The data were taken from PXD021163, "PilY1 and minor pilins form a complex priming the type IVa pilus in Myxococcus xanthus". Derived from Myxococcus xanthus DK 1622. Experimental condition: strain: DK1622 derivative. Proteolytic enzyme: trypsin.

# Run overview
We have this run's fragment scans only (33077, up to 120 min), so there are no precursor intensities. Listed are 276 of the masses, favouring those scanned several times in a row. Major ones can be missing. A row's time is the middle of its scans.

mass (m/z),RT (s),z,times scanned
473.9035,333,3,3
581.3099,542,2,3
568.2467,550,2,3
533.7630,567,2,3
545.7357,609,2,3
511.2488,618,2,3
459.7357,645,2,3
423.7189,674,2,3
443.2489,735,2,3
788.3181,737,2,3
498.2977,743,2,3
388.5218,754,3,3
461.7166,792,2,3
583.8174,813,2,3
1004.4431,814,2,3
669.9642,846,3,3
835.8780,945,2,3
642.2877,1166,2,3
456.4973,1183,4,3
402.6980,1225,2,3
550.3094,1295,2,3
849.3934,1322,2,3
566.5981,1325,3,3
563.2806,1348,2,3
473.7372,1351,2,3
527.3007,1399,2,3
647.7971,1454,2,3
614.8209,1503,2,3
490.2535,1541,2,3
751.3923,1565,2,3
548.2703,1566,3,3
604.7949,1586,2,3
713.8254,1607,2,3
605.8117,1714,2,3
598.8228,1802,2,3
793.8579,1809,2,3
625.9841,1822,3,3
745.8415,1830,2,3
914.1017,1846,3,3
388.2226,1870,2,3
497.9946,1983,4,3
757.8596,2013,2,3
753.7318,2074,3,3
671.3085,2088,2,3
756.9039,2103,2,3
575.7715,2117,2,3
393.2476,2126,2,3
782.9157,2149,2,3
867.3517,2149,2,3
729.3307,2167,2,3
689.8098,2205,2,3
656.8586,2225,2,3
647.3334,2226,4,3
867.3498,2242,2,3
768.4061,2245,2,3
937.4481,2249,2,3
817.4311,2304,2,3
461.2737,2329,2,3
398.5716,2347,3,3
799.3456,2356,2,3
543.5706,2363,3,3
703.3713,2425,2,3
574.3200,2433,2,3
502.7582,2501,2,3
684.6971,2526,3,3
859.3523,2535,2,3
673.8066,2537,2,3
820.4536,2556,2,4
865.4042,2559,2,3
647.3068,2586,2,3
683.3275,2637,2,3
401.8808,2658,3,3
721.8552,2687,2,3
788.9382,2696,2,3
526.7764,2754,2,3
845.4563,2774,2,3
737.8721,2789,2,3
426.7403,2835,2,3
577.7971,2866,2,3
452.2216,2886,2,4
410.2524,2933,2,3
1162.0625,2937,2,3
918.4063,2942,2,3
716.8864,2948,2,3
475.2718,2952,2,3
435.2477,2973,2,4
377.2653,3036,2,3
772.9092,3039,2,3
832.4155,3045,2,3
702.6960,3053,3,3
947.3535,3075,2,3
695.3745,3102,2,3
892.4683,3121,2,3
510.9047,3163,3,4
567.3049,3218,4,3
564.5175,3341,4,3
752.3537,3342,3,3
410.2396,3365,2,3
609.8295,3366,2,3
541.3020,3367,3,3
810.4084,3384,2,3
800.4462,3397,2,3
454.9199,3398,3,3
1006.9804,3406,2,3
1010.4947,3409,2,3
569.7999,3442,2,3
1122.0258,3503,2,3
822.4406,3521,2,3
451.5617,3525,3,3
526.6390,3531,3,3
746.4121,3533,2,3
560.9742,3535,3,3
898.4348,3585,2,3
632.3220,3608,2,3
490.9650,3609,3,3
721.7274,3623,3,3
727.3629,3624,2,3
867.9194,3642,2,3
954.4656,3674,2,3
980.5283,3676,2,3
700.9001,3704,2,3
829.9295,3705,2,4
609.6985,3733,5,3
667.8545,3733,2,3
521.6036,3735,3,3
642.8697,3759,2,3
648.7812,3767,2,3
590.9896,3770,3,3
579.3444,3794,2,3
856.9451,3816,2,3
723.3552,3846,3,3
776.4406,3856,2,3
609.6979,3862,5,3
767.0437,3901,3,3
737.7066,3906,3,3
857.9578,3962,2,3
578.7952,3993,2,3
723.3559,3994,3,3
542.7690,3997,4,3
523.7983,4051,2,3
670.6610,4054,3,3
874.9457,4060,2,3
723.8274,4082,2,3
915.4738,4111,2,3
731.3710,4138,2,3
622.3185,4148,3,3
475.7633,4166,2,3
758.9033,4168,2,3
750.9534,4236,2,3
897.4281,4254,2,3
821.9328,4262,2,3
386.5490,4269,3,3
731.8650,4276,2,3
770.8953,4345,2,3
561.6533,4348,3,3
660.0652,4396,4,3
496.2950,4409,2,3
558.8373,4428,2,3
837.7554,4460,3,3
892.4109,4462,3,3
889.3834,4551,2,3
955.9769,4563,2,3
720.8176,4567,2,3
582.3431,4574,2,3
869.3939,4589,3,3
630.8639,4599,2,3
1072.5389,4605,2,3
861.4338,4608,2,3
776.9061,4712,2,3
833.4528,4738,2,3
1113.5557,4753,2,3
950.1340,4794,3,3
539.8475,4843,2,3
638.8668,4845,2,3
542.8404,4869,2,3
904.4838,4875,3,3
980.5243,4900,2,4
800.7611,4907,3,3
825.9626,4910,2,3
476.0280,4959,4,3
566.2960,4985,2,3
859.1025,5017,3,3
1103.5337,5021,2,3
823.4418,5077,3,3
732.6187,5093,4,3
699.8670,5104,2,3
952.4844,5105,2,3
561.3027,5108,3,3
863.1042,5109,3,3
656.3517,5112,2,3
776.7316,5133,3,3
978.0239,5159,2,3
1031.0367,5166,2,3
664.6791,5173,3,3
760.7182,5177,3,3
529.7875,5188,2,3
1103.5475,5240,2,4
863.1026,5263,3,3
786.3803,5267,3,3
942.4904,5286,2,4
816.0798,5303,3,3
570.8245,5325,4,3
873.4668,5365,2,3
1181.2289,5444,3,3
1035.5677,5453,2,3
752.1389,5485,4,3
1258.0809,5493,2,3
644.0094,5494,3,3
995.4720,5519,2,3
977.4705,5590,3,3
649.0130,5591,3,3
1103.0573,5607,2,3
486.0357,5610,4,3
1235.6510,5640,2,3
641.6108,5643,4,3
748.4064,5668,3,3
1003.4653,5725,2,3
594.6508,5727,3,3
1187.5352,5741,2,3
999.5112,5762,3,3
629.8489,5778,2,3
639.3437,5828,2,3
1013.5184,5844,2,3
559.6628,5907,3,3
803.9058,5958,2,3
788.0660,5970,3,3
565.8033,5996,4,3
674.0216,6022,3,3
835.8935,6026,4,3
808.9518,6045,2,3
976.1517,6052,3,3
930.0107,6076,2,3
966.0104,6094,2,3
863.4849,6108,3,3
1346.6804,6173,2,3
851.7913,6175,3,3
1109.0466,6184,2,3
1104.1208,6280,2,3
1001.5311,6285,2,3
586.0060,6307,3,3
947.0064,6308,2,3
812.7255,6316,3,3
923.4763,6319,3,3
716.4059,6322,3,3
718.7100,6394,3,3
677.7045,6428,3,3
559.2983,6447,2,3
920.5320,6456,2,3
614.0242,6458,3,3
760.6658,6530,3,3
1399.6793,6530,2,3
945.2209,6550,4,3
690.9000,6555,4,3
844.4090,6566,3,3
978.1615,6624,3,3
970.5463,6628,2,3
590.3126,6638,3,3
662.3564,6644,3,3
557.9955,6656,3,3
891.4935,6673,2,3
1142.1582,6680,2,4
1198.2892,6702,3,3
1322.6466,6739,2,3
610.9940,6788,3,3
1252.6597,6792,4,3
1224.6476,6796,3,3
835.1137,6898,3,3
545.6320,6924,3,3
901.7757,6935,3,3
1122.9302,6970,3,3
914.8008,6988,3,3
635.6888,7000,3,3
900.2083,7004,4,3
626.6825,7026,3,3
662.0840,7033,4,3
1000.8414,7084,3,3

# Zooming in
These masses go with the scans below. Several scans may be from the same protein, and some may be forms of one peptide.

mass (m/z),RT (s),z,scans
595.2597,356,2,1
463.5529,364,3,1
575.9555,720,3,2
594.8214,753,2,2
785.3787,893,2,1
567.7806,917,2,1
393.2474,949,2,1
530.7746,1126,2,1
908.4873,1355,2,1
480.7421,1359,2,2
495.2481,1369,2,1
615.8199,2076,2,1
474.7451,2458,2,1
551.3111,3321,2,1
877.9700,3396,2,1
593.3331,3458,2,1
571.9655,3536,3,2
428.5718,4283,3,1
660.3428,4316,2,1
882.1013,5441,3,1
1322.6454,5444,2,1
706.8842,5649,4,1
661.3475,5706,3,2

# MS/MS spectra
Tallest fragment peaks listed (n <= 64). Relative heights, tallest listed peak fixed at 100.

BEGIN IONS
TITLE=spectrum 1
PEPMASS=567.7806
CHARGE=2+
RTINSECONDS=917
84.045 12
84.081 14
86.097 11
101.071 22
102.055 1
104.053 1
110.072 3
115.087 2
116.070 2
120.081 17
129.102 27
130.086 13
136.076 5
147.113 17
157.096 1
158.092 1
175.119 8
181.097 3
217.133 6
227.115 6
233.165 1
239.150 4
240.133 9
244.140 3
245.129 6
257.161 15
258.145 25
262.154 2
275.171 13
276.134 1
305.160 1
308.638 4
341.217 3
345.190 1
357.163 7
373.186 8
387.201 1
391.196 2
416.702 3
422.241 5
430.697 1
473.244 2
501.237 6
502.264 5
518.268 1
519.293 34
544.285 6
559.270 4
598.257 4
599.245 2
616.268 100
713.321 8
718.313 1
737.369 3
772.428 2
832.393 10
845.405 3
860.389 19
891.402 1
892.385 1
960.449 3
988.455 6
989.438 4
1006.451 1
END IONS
Peptide: SRQEDPFQK
Confidence: secure, 99%
Source protein: Ribosomal protein S1 family protein (MXAN_3559, Q1D6H1)
Matched peaks: imm. E-18 (84.045), imm. K-17 (84.081), imm. Q (101.071), imm. E (102.055), imm. F (120.081), y1-18 (129.102), y1-17 (130.086), y1 (147.113), internal PF-28 (217.133), b2-17 (227.115), b2 (244.140), internal PF (245.129), y2-18 (257.161), y2-17 (258.145), y2 (275.171), internal FQ (276.134), b5^2+ (308.638), b6^2+ (357.163), internal PFQ (373.186), y3 (422.241), b7^2+ (430.697), a4 (473.244), b4 (501.237), y4-17 (502.264), y4 (519.293), precursor-17^2+ (559.270), b5-18 (598.257), b5-17 (599.245), b5 (616.268), b6 (713.321), a7 (832.393), b7 (860.389), a8 (960.449), b8 (988.455)

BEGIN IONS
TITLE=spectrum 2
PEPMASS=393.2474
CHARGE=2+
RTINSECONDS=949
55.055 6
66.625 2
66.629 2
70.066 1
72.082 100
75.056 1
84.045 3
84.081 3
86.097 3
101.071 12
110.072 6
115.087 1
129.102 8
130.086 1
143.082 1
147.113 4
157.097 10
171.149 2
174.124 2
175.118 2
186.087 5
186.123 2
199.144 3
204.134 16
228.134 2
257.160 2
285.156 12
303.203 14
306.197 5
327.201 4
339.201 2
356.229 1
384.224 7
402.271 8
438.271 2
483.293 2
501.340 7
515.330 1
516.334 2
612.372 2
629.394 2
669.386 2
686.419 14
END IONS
Peptide: VGQVVVGK
Confidence: secure, 99%
Source protein: Ribosomal protein S1 family protein (MXAN_3559, Q1D6H1)
Matched peaks: imm. V (72.082), imm. Q-17 (84.045), imm. K-17 (84.081), imm. Q (101.071), a2 (129.102), y1-17 (130.086), y1 (147.113), b2 (157.097), internal VV-28 (171.149), internal GQ (186.087), y2-18 (186.123), internal VV (199.144), y2 (204.134), internal QV (228.134), a3 (257.160), b3 (285.156), y3 (303.203), internal QVV (327.201), a4 (356.229), b4 (384.224), y4 (402.271), b5 (483.293), y5 (501.340), y6-17 (612.372), y6 (629.394), y7-17 (669.386), y7 (686.419)

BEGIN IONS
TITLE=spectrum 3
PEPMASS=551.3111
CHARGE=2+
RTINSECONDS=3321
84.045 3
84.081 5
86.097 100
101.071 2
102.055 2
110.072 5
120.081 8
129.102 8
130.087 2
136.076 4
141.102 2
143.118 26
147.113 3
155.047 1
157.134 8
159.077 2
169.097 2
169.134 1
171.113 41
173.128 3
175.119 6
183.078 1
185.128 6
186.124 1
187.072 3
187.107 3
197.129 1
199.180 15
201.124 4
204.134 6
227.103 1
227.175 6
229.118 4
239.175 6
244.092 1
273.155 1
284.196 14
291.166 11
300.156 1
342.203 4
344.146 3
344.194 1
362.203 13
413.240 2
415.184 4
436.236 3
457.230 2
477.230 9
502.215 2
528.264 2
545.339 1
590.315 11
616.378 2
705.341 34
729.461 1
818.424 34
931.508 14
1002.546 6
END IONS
Peptide: VAILDIDASGK
Confidence: secure, 99%
Source protein: Ribosomal protein S1 family protein (MXAN_3559, Q1D6H1)
Matched peaks: imm. K-17 (84.081), imm. L/I (86.097), y1-18 (129.102), y1-17 (130.087), a2 (143.118), y1 (147.113), internal AI-28 (157.134), internal AS (159.077), b2 (171.113), internal AI (185.128), y2-18 (186.124), internal DA (187.072), y2-17 (187.107), internal IL-28 (199.180), internal LD-28 (201.124), y2 (204.134), internal IL (227.175), internal LD (229.118), y3-18 (273.155), b3 (284.196), y3 (291.166), internal IDA (300.156), internal ILD (342.203), internal DID (344.146), y4-18 (344.194), y4 (362.203), internal AILD (413.240), internal DIDA (415.184), internal LDID (457.230), y5 (477.230), y6 (590.315), y7 (705.341), y8 (818.424), y9 (931.508), y10 (1002.546)

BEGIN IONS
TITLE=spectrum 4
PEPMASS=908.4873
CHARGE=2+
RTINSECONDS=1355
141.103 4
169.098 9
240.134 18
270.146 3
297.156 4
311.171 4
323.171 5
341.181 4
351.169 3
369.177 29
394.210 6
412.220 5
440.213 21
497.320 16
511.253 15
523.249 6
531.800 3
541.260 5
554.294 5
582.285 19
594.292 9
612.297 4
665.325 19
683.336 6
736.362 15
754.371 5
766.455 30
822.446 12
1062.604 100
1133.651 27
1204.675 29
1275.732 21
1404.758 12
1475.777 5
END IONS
Peptide: TAPAAEAAAPAQPATPRPK
Confidence: secure, 99%
Source protein: Ribosomal protein S1 family protein (MXAN_3559, Q1D6H1)
Matched peaks: internal AP-28 (141.103), internal AP (169.098), internal APA (240.134), b3 (270.146), internal PAQ (297.156), internal APAA (311.171), b4-18 (323.171), b4 (341.181), internal PAAE (369.177), b5-18 (394.210), b5 (412.220), internal PAAEA (440.213), y4 (497.320), internal PAAEAA (511.253), b6-18 (523.249), y10^2+ (531.800), b6 (541.260), b7-18 (594.292), b7 (612.297), b8-18 (665.325), b8 (683.336), b9-18 (736.362), b9 (754.371), y7 (766.455), y17^2+ (822.446), y10 (1062.604), y11 (1133.651), y12 (1204.675), y13 (1275.732), y14 (1404.758), y15 (1475.777)

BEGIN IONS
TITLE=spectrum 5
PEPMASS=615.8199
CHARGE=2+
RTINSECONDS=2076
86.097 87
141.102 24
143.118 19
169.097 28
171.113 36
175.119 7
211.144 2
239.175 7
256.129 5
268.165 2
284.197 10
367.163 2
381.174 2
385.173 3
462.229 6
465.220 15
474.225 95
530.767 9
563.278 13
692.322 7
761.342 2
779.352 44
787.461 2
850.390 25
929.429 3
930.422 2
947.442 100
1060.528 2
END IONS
Peptide: GLLPASETGTER
Confidence: secure, 99%
Source protein: Ribosomal protein S1 family protein (MXAN_3559, Q1D6H1)
Matched peaks: imm. L/I (86.097), internal PA-28 (141.102), a2 (143.118), internal PA (169.097), b2 (171.113), y1 (175.119), internal LP (211.144), internal PAS (256.129), b3 (284.197), y7-18^2+ (381.174), internal PASE (385.173), y4 (462.229), y9-18^2+ (465.220), y9^2+ (474.225), y10^2+ (530.767), y5 (563.278), y6 (692.322), y7-18 (761.342), y7 (779.352), y8 (850.390), y9-18 (929.429), y9-17 (930.422), y9 (947.442), y10 (1060.528)

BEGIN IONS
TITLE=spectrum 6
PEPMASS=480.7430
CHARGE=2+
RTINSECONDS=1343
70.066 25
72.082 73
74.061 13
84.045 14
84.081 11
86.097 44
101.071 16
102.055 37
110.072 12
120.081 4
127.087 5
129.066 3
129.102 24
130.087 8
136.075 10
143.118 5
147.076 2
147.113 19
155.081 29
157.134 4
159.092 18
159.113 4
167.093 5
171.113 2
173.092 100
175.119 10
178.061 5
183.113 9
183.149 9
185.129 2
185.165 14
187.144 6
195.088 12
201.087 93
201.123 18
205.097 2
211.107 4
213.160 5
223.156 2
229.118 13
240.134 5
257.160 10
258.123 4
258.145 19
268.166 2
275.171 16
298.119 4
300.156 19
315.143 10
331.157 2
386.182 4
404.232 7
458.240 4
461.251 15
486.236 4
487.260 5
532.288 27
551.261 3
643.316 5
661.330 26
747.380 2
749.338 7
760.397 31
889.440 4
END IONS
Peptide: AEVEAWQK
Confidence: secure, 99%
Source protein: Ribosomal protein S1 family protein (MXAN_3559, Q1D6H1)
Matched peaks: imm. V (72.082), imm. E-18 (84.045), imm. K-17 (84.081), imm. Q (101.071), imm. E (102.055), y1-18 (129.102), y1-17 (130.087), y1 (147.113), imm. W (159.092), a2 (173.092), b2 (201.087), internal EV-28 (201.123), internal EV-18 (211.107), internal EV (229.118), y2-18 (257.160), internal AW (258.123), y2-17 (258.145), y2 (275.171), b3 (300.156), internal WQ (315.143), internal AWQ (386.182), y3 (461.251), internal VEAW (486.236), y4 (532.288), y5-18 (643.316), y5 (661.330), y6 (760.397), y7 (889.440)

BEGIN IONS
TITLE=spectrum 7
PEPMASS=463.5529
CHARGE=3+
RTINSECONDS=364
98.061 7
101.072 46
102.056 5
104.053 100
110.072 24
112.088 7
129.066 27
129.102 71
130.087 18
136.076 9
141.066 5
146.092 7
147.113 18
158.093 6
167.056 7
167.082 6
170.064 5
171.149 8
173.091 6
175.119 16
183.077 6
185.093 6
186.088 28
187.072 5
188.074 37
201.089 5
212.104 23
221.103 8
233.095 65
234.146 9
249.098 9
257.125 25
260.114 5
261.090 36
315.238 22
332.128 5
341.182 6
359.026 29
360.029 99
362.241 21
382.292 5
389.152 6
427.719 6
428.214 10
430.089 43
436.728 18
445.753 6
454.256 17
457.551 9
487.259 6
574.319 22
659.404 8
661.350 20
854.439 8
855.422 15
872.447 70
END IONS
Peptide: MEAGQPNSPDKSK
Confidence: secure, 99%
Source protein: Ribosomal protein S1 family protein (MXAN_3559, Q1D6H1)
Matched peaks: imm. Q (101.072), imm. E (102.056), imm. M (104.053), internal AG (129.066), y1-18 (129.102), y1-17 (130.087), y1 (147.113), internal GQ-28 (158.093), internal SP-18 (167.082), internal EA-28 (173.091), internal EA-18 (183.077), internal SP (185.093), internal GQ (186.088), internal EA (201.089), internal PN (212.104), a2 (233.095), y2 (234.146), internal AGQ (257.125), b2 (261.090), b3 (332.128), internal PDK (341.182), y3 (362.241), b4 (389.152), y8-18^2+ (427.719), y8-17^2+ (428.214), y8^2+ (436.728), precursor-18^3+ (457.551), y5 (574.319), y6 (661.350), y8-18 (854.439), y8-17 (855.422), y8 (872.447)

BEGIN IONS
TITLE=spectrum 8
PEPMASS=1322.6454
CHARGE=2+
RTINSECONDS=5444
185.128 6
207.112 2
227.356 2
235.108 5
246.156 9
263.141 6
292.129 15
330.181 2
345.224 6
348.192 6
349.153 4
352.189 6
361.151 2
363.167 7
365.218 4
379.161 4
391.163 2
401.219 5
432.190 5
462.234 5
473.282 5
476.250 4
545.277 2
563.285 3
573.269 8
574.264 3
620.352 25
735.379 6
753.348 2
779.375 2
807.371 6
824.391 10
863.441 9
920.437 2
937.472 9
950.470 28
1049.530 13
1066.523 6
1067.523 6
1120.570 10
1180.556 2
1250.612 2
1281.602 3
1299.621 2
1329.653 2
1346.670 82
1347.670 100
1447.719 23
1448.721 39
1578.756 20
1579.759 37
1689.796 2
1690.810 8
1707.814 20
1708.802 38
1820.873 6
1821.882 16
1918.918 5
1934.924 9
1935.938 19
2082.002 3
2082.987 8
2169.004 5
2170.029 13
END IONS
Peptide: IAYQSFNLEMTPEAVSGADFQVAR
Confidence: secure, 99%
Source protein: Uncharacterized protein (MXAN_0339, Q1DFG0)
Matched peaks: b2 (185.128), internal AY-28 (207.112), internal AY (235.108), y2 (246.156), internal YQ (292.129), b3-18 (330.181), y3 (345.224), b3 (348.192), internal SFN (349.153), internal YQS-18 (361.151), internal AYQ (363.167), internal YQS (379.161), internal DFQ (391.163), internal SFNL (462.234), y4 (473.282), b4 (476.250), b5-18 (545.277), b5 (563.285), y5 (620.352), y6 (735.379), b7-17 (807.371), b7 (824.391), y8 (863.441), b8 (937.472), y9 (950.470), y10 (1049.530), b9 (1066.523), b9 isotope (1067.523), y11 (1120.570), y13-17 (1329.653), y13 (1346.670), y13 isotope (1347.670), y14 (1447.719), y14 isotope (1448.721), y15 (1578.756), y15 isotope (1579.759), y16-18 (1689.796), y16 (1707.814), y17 (1820.873), y18 (1934.924), y18 isotope (1935.938), y19 (2082.002), y20 (2169.004)

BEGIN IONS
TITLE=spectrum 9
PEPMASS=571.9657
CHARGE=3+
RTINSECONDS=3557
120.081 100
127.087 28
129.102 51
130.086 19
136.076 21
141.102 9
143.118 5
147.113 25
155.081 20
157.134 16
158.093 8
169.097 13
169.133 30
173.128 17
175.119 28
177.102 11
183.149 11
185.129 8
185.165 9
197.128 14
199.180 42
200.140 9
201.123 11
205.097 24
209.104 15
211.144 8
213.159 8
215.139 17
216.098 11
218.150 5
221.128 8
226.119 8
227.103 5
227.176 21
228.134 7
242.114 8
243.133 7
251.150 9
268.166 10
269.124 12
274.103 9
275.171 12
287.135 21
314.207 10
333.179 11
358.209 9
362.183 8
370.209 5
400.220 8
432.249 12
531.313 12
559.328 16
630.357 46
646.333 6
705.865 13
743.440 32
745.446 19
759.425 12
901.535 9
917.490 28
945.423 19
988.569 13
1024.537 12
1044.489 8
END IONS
Peptide: FGVGDTIDAHVVEVGAK
Confidence: probable, 90%
Source protein: Ribosomal protein S1 family protein (MXAN_3559, Q1D6H1)
Matched peaks: imm. F (120.081), y1-18 (129.102), y1-17 (130.086), y1 (147.113), a2 (177.102), y2-18 (200.140), y2-17 (201.123), b2 (205.097), y2 (218.150), internal VGA (228.134), internal GDT (274.103), y3 (275.171), y14^2+ (705.865), y10 (1024.537)
Apparently also in the isolation window: LLSAIDAELAK (2+, m/z 572.33): b2 (227.176), b3 (314.207), y5 (531.313), y7 (759.425), y9 (917.490)

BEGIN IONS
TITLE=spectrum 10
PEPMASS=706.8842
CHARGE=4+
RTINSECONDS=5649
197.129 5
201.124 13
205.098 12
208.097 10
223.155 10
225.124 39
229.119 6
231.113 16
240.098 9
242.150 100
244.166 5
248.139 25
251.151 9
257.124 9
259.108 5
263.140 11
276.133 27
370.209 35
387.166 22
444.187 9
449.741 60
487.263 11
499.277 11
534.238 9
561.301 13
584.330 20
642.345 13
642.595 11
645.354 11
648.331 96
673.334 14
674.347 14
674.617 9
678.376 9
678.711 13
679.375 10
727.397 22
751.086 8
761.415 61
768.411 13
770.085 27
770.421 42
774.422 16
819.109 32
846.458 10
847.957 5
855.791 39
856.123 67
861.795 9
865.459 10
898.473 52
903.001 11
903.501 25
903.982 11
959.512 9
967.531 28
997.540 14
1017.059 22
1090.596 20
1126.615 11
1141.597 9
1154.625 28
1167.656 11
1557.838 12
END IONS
Peptide: LQQFGAFVELRPGVDGLVHISALSDR
Confidence: secure, 99%
Source protein: Ribosomal protein S1 family protein (MXAN_3559, Q1D6H1)
Matched peaks: internal IS (201.124), internal FG (205.098), internal HI-28 (223.155), b2-17 (225.124), internal VE (229.119), b2 (242.150), internal QF-28 (248.139), internal HI (251.151), internal QQ (257.124), internal QF (276.133), b3 (370.209), y8^2+ (449.741), y9^2+ (499.277), y5 (561.301), y11^2+ (584.330), b11^2+ (645.354), y6 (648.331), y19^3+ (678.376), y19^3+ isotope (678.711), y20^3+ (727.397), y21^3+ (751.086), y7 (761.415), y15^2+ (768.411), y22^3+ (770.085), y22^3+ isotope (770.421), y23^3+ (819.109), y16^2+ (846.458), y24^3+ (861.795), y8 (898.473), y17^2+ (903.001), y18^2+ (967.531), y9 (997.540), y19^2+ (1017.059), y20^2+ (1090.596), y22^2+ (1154.625), y11 (1167.656)

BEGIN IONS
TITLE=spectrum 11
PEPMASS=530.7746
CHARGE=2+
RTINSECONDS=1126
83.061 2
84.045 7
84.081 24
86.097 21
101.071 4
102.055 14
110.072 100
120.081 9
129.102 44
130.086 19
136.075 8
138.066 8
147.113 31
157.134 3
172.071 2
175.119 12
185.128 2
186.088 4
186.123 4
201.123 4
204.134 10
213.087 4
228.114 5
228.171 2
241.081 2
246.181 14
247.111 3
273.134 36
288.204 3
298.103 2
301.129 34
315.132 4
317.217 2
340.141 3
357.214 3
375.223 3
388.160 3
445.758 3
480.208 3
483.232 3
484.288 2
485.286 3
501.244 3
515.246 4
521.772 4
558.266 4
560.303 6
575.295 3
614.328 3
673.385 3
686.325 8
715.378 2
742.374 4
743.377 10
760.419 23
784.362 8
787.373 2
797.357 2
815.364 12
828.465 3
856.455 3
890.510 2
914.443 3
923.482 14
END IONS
Peptide: HYSLGQEVK
Confidence: secure, 99%
Source protein: Ribosomal protein S1 family protein (MXAN_3559, Q1D6H1)
Matched peaks: imm. E-18 (84.045), imm. K-17 (84.081), imm. L/I (86.097), imm. Q (101.071), imm. E (102.055), imm. H (110.072), y1-18 (129.102), y1-17 (130.086), imm. Y (136.075), y1 (147.113), internal GQ (186.088), internal SL (201.123), y2-18 (228.171), y2 (246.181), a2 (273.134), b2 (301.129), internal GQE (315.132), y3-18 (357.214), y3 (375.223), b3 (388.160), b4-18 (483.232), b4 (501.244), precursor-18^2+ (521.772), b5 (558.266), y5 (560.303), y6 (673.385), b6 (686.325), y7 (760.419), a7 (787.373), b7-18 (797.357), b7 (815.364), b8 (914.443), y8 (923.482)

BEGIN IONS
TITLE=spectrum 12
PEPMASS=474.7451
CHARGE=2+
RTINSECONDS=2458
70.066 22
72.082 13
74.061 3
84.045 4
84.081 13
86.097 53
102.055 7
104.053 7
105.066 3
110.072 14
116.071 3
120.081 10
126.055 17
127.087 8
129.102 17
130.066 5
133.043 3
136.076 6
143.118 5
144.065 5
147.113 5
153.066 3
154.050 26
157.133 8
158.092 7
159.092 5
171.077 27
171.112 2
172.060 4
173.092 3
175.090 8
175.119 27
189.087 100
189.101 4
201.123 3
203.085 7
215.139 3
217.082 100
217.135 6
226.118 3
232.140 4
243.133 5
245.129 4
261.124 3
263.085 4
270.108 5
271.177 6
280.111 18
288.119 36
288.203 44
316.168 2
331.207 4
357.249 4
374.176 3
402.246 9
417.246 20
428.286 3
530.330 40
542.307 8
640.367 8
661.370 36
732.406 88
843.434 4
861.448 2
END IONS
Peptide: SEAMIELR
Confidence: secure, 99%
Source protein: Ribosomal protein S1 family protein (MXAN_3559, Q1D6H1)
Matched peaks: imm. E-18 (84.045), imm. L/I (86.097), imm. E (102.055), imm. M (104.053), y1-17 (158.092), internal AM-28 (175.090), y1 (175.119), a2 (189.087), internal AM (203.085), internal IE-28 (215.139), b2 (217.082), internal IE (243.133), b3-18 (270.108), y2-17 (271.177), b3 (288.119), y2 (288.203), internal AMI (316.168), internal MIE (374.176), y3 (417.246), y4 (530.330), y5 (661.370), y6 (732.406), y7-18 (843.434), y7 (861.448)

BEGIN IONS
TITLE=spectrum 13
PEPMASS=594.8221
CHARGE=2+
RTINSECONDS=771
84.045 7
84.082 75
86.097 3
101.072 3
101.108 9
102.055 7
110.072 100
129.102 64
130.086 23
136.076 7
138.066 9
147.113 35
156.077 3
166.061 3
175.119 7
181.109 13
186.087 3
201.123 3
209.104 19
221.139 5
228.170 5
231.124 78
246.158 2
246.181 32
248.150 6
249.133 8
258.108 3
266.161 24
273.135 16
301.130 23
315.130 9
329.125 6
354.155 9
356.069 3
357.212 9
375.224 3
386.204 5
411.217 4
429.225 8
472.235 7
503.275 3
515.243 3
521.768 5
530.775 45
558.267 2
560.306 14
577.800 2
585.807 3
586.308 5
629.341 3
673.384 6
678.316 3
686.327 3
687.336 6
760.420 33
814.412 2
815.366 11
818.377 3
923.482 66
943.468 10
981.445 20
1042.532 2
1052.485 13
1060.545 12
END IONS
Relative to scan 11, the neutral mass is about 128.10 Da heavier. The peaks in common include scan 11's y1, y2, y3, y5, y6, y7 and y8. Shifted by that mass: that scan's b2 to 429.225 (b3 here), b4 to 629.341 (b5 here), b6 to 814.412 (b7 here), b7 to 943.468 (b8 here), b8 to 1042.532 (b9 here).
Peptide: KHYSLGQEVK
Confidence: secure, 99%
Source protein: Ribosomal protein S1 family protein (MXAN_3559, Q1D6H1)
Matched peaks: imm. E-18 (84.045), imm. K-17 (84.082), imm. L/I (86.097), imm. Q (101.072), a1 (101.108), imm. E (102.055), imm. H (110.072), y1-18 (129.102), y1-17 (130.086), imm. Y (136.076), y1 (147.113), internal GQ (186.087), internal SL (201.123), y2-18 (228.170), y2 (246.181), b2-18 (248.150), b2-17 (249.133), internal QE (258.108), b2 (266.161), internal HY-28 (273.135), internal HY (301.130), internal GQE (315.130), y3-18 (357.212), y3 (375.224), internal SLGQ (386.204), b3-18 (411.217), b3 (429.225), b8^2+ (472.235), b9^2+ (521.768), y9^2+ (530.775), y5 (560.306), precursor-17^2+ (586.308), b5 (629.341), y6 (673.384), y7 (760.420), b7 (814.412), y8 (923.482), b8 (943.468), b9 (1042.532), y9 (1060.545)

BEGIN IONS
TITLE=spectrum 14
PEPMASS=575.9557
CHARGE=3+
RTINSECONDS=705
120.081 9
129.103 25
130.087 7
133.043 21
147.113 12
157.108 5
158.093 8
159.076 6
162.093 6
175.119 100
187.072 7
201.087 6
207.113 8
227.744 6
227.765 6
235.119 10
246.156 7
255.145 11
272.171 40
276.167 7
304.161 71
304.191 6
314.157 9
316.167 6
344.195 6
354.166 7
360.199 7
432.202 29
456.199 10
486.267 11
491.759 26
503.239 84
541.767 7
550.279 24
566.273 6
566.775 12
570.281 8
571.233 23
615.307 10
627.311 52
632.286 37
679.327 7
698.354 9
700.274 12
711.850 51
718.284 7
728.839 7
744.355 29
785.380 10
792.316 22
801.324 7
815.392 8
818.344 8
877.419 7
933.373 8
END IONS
Peptide: RISEEEAQRPPEER
Confidence: secure, 99%
Source protein: Ribosomal protein S1 family protein (MXAN_3559, Q1D6H1)
Matched peaks: y1-18 (157.108), y1-17 (158.093), y1 (175.119), internal EA (201.087), y2 (304.161), y5^2+ (314.157), b4 (486.267), y8^2+ (491.759), b9-17^2+ (541.767), b9^2+ (550.279), precursor-17^3+ (570.281), b5 (615.307), y5 (627.311), b12^2+ (711.850), y12^2+ (728.839), b6 (744.355), y13^2+ (785.380), b7 (815.392)

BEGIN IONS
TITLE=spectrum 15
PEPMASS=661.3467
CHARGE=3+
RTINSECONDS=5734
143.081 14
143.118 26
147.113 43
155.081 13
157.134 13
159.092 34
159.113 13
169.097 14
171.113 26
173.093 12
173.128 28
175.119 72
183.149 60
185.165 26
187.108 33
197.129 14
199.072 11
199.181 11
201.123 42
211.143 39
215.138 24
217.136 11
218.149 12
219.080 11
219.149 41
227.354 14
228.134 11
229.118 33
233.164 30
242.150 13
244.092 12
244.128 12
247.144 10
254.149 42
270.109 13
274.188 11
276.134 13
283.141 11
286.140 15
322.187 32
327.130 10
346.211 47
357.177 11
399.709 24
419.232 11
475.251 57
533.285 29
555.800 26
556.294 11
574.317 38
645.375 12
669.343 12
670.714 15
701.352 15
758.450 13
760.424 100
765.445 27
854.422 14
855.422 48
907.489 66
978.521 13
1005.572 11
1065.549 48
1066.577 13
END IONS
Peptide: GTIFQLGADTAFVSVEGAAK
Confidence: probable, 90%
Source protein: Ribosomal protein S1 family protein (MXAN_3559, Q1D6H1)
Matched peaks: y1 (147.113), y2-17 (201.123), y2 (218.149), internal LGA (242.150), internal GAD (244.092), b3-18 (254.149), internal VEG (286.140), y4 (346.211), internal LGAD (357.177), b4 (419.232), y5 (475.251), y6 (574.317), y8 (760.424), y9 (907.489), y10 (978.521)

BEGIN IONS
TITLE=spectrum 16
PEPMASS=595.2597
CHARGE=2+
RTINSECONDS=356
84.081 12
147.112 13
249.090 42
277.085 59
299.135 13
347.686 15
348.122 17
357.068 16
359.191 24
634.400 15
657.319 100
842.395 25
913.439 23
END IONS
Peptide: M[Oxidation]EAGQPNSPDK
Confidence: secure, 99%
Source protein: Ribosomal protein S1 family protein (MXAN_3559, Q1D6H1)
Matched peaks: imm. K-17 (84.081), y1 (147.112), a2 (249.090), b2 (277.085), internal PNS (299.135), b3 (348.122), y3 (359.191), y6 (657.319), y8 (842.395), y9 (913.439)

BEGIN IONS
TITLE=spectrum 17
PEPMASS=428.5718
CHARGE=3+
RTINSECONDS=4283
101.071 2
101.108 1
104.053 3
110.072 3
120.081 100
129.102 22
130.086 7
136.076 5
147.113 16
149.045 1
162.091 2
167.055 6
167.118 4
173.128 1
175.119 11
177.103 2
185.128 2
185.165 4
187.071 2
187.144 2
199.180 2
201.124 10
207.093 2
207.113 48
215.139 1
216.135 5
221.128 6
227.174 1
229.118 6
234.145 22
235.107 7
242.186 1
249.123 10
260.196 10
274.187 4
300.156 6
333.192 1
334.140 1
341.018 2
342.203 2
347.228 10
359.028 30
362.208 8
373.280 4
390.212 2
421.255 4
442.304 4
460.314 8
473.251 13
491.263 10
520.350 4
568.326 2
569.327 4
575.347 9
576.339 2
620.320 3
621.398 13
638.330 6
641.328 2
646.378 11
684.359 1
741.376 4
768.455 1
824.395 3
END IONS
Peptide: KGFGTFADLLSK
Confidence: secure, 99%
Source protein: Ribosomal protein S1 family protein (MXAN_3559, Q1D6H1)
Matched peaks: a1 (101.108), imm. F (120.081), y1-18 (129.102), y1-17 (130.086), y1 (147.113), internal LS-28 (173.128), internal AD (187.071), internal LL-28 (199.180), internal LS (201.124), y2-18 (216.135), internal TF-28 (221.128), internal LL (227.174), internal DL (229.118), y2 (234.145), internal TF (249.123), internal ADL (300.156), b3 (333.192), internal FAD (334.140), internal DLL (342.203), y3 (347.228), b4 (390.212), y4-18 (442.304), y4 (460.314), b5-18 (473.251), b5 (491.263), b6-18 (620.320), b6 (638.330), y6 (646.378), b8 (824.395)

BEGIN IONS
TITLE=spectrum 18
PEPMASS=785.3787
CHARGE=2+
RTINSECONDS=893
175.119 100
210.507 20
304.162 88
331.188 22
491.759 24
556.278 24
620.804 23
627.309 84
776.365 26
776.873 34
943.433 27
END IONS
Against scan 14, this peptide measures about 156.10 Da lighter. The peaks in common include that scan's y1, y2, y5 and y8^2+.
Peptide: ISEEEAQRPPEER
Confidence: secure, 99%
Source protein: Ribosomal protein S1 family protein (MXAN_3559, Q1D6H1)
Matched peaks: y1 (175.119), y2 (304.162), y8^2+ (491.759), y9^2+ (556.278), y10^2+ (620.804), y5 (627.309), precursor-18^2+ (776.365), precursor-17^2+ (776.873)

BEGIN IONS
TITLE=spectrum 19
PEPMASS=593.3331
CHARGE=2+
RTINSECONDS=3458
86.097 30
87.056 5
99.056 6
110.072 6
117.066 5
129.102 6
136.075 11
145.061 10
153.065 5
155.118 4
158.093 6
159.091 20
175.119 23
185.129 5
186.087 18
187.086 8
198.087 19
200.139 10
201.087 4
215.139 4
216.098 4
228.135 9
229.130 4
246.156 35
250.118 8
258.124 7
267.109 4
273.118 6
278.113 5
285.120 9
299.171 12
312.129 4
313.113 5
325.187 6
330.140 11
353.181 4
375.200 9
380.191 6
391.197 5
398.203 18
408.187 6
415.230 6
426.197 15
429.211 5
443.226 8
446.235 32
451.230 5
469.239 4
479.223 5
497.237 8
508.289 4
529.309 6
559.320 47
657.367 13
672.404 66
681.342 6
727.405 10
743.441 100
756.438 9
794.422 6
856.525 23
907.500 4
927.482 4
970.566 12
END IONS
Peptide: GSANLALLAEAR
Confidence: secure, 99%
Source protein: Ribosomal protein S1 family protein (MXAN_3559, Q1D6H1)
Matched peaks: imm. L/I (86.097), imm. N (87.056), a2 (117.066), b2 (145.061), y1-17 (158.093), y1 (175.119), internal LA (185.129), internal AN (186.087), b3-18 (198.087), internal NL-28 (200.139), internal AE (201.087), b3 (216.098), internal NL (228.135), y2-17 (229.130), y2 (246.156), internal SAN (273.118), internal ANL (299.171), b4-18 (312.129), b4-17 (313.113), b4 (330.140), y3 (375.200), a5 (415.230), b5-17 (426.197), y4-17 (429.211), b5 (443.226), y4 (446.235), b6-17 (497.237), y5 (559.320), y6 (672.404), y7 (743.441), y8 (856.525), y9 (970.566)

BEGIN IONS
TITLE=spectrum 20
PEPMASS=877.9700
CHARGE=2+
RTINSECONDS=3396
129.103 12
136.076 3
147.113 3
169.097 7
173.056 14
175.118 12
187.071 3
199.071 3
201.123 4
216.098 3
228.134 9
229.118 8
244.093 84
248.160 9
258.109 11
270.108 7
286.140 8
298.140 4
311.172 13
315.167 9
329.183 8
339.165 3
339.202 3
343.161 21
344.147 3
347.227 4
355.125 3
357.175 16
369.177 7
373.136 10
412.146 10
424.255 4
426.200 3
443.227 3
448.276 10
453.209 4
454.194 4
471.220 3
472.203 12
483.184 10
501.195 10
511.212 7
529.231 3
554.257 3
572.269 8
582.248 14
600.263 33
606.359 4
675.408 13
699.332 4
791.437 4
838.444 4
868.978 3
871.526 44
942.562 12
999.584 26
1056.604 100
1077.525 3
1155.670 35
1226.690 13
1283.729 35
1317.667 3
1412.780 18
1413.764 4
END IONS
Peptide: DGAVEGAVGGAPVNLTVTK
Confidence: secure, 99%
Source protein: Uncharacterized protein (MXAN_0339, Q1DFG0)
Matched peaks: y1-18 (129.103), y1 (147.113), internal AP (169.097), b2 (173.056), internal EG (187.071), internal TV (201.123), a3 (216.098), internal NL (228.134), internal VE (229.118), b3 (244.093), y2 (248.160), internal EGA (258.109), internal VEG (286.140), internal PVN (311.172), a4 (315.167), internal NLT (329.183), b4 (343.161), y3 (347.227), internal GAVE (357.175), internal PVNL (424.255), y4 (448.276), b5-18 (454.194), b5 (472.203), b6-18 (511.212), b6 (529.231), a7 (572.269), b7-18 (582.248), b7 (600.263), y6 (675.408), b8 (699.332), y8 (871.526), y9 (942.562), y10 (999.584), y11 (1056.604), y12 (1155.670), y14 (1283.729), y15 (1412.780)

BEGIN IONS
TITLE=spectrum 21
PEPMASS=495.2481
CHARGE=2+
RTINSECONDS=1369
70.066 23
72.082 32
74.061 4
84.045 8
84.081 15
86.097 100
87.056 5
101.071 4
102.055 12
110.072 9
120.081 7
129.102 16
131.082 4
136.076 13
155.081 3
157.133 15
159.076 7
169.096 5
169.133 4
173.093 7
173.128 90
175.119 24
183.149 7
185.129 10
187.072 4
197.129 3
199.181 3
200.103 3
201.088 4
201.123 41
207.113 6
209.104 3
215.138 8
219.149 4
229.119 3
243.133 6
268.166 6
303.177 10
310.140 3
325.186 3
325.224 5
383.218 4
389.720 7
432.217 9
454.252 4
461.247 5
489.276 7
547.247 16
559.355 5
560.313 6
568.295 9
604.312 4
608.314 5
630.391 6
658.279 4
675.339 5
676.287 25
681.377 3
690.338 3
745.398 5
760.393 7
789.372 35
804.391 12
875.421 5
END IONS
Peptide: SLLEDEQR
Confidence: secure, 99%
Source protein: Ribosomal protein S1 family protein (MXAN_3559, Q1D6H1)
Matched peaks: imm. E-18 (84.045), imm. L/I (86.097), imm. Q (101.071), imm. E (102.055), a2 (173.128), y1 (175.119), b2 (201.123), internal LE-28 (215.138), internal LE (243.133), y2 (303.177), y3 (432.217), y4 (547.247), y5-18 (658.279), y5 (676.287), y6 (789.372)

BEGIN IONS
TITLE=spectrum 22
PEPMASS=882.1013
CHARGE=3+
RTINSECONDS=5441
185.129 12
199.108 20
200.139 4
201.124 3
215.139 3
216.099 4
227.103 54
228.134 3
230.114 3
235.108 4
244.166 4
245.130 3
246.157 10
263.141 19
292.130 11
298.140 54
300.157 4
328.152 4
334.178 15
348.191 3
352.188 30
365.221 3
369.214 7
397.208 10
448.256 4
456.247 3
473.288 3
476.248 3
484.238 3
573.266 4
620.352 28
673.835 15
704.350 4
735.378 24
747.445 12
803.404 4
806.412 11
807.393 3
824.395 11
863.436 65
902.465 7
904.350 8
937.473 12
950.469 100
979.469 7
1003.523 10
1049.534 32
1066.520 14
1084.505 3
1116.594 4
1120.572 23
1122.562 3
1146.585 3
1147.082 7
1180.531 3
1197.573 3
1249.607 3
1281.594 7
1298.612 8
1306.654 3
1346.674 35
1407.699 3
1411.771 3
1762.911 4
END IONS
Same neutral mass as scan 8, in a different charge state and at about the same time. Recurring here: that scan's y4, y5, y6, y8, y9, y10, y11 and y13.
Peptide: IAYQSFNLEMTPEAVSGADFQVAR
Confidence: probable, 90%
Source protein: Uncharacterized protein (MXAN_0339, Q1DFG0)
Matched peaks: b2 (185.129), internal TP (199.108), internal NL-28 (200.139), internal QS (216.099), internal PE (227.103), internal NL (228.134), internal AY (235.108), y2 (246.157), internal YQ (292.130), internal PEA (298.140), internal EAV (300.157), internal TPE (328.152), b3 (348.191), internal PEAV (397.208), a4 (448.256), y4-17 (456.247), y4 (473.288), b4 (476.248), internal PEAVS (484.238), y5 (620.352), y13^2+ (673.835), y6 (735.378), y7 (806.412), b7 (824.395), y8 (863.436), b8 (937.473), y9 (950.469), y10 (1049.534), b9 (1066.520), y11 (1120.572), b10-17 (1180.531), b10 (1197.573), y12 (1249.607), b11-17 (1281.594), b11 (1298.612), y13 (1346.674)

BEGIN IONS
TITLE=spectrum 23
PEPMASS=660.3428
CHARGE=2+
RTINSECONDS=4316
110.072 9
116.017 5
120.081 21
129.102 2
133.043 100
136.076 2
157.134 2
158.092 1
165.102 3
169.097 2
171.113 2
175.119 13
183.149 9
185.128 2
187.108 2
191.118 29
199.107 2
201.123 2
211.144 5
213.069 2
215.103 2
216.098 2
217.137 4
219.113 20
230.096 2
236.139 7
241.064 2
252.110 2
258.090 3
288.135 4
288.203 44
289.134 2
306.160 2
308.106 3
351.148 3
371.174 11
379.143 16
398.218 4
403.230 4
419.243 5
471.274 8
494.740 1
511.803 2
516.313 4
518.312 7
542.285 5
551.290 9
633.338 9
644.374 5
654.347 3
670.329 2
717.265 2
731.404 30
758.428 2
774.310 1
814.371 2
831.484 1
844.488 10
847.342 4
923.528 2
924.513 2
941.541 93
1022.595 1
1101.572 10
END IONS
Peptide: AFC[Carbamidomethyl]PISQLDLR
Confidence: secure, 99%
Source protein: Ribosomal protein S1 family protein (MXAN_3559, Q1D6H1)
Matched peaks: imm. F (120.081), imm. C(cam) (133.043), y1-17 (158.092), y1 (175.119), internal PI-28 (183.149), a2 (191.118), internal IS (201.123), internal PI (211.144), internal SQ (216.098), b2 (219.113), internal C[Carbamidomethyl]P-28 (230.096), internal C[Carbamidomethyl]P (258.090), y2 (288.203), internal FC[Carbamidomethyl] (308.106), a3 (351.148), internal C[Carbamidomethyl]PI (371.174), b3 (379.143), y3 (403.230), y8^2+ (471.274), y4 (516.313), y9-18^2+ (542.285), y9^2+ (551.290), y5 (644.374), internal PISQLD (654.347), y6 (731.404), y7 (844.488), y8-18 (923.528), y8-17 (924.513), y8 (941.541), y9 (1101.572)
Apparently also in the isolation window: IFHNTGPDNDSDHNELVVDVLMR (4+, m/z 660.06): y2 (306.160), b3 (398.218), y3 (419.243), y4 (518.312), y5 (633.338), b6 (670.329)

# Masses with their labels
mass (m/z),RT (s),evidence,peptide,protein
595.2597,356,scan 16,M[Oxidation]EAGQPNSPDK,Ribosomal protein S1 family protein (Q1D6H1)
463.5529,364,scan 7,MEAGQPNSPDKSK,Ribosomal protein S1 family protein (Q1D6H1)
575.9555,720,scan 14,RISEEEAQRPPEER,Ribosomal protein S1 family protein (Q1D6H1)
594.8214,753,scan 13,KHYSLGQEVK,Ribosomal protein S1 family protein (Q1D6H1)
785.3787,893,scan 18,ISEEEAQRPPEER,Ribosomal protein S1 family protein (Q1D6H1)
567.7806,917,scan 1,SRQEDPFQK,Ribosomal protein S1 family protein (Q1D6H1)
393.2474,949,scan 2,VGQVVVGK,Ribosomal protein S1 family protein (Q1D6H1)
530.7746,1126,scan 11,HYSLGQEVK,Ribosomal protein S1 family protein (Q1D6H1)
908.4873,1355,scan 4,TAPAAEAAAPAQPATPRPK,Ribosomal protein S1 family protein (Q1D6H1)
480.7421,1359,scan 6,AEVEAWQK,Ribosomal protein S1 family protein (Q1D6H1)
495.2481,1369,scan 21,SLLEDEQR,Ribosomal protein S1 family protein (Q1D6H1)
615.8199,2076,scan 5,GLLPASETGTER,Ribosomal protein S1 family protein (Q1D6H1)
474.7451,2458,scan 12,SEAMIELR,Ribosomal protein S1 family protein (Q1D6H1)
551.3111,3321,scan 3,VAILDIDASGK,Ribosomal protein S1 family protein (Q1D6H1)
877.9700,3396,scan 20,DGAVEGAVGGAPVNLTVTK,Uncharacterized protein (Q1DFG0)
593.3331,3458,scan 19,GSANLALLAEAR,Ribosomal protein S1 family protein (Q1D6H1)
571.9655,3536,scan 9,FGVGDTIDAHVVEVGAK,Ribosomal protein S1 family protein (Q1D6H1)
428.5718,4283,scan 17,KGFGTFADLLSK,Ribosomal protein S1 family protein (Q1D6H1)
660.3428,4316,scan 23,AFC[Carbamidomethyl]PISQLDLR,Ribosomal protein S1 family protein (Q1D6H1)
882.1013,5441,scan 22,IAYQSFNLEMTPEAVSGADFQVAR,Uncharacterized protein (Q1DFG0)
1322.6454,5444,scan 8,IAYQSFNLEMTPEAVSGADFQVAR,Uncharacterized protein (Q1DFG0)
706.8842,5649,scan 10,LQQFGAFVELRPGVDGLVHISALSDR,Ribosomal protein S1 family protein (Q1D6H1)
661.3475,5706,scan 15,GTIFQLGADTAFVSVEGAAK,Ribosomal protein S1 family protein (Q1D6H1)

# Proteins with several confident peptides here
- Scans 1, 2, 3, 4, 5, 6, 7, 9, 10, 11, 12, 13, 14, 15, 16, 17, 18, 19, 21 and 23: 20 peptides of Ribosomal protein S1 family protein (MXAN_3559, Q1D6H1). These scans cover residues 80-107, 118-134, 145-156, 183-193, 224-231, 300-312, 323-331, 349-374, 407-447, 465-476, 482-502, 517-524 and 534-545 of its 548 residues.
- Scans 8, 20 and 22: 2 peptides of Uncharacterized protein (MXAN_0339, Q1DFG0). These scans cover residues 37-60 and 80-98 of its 181 residues.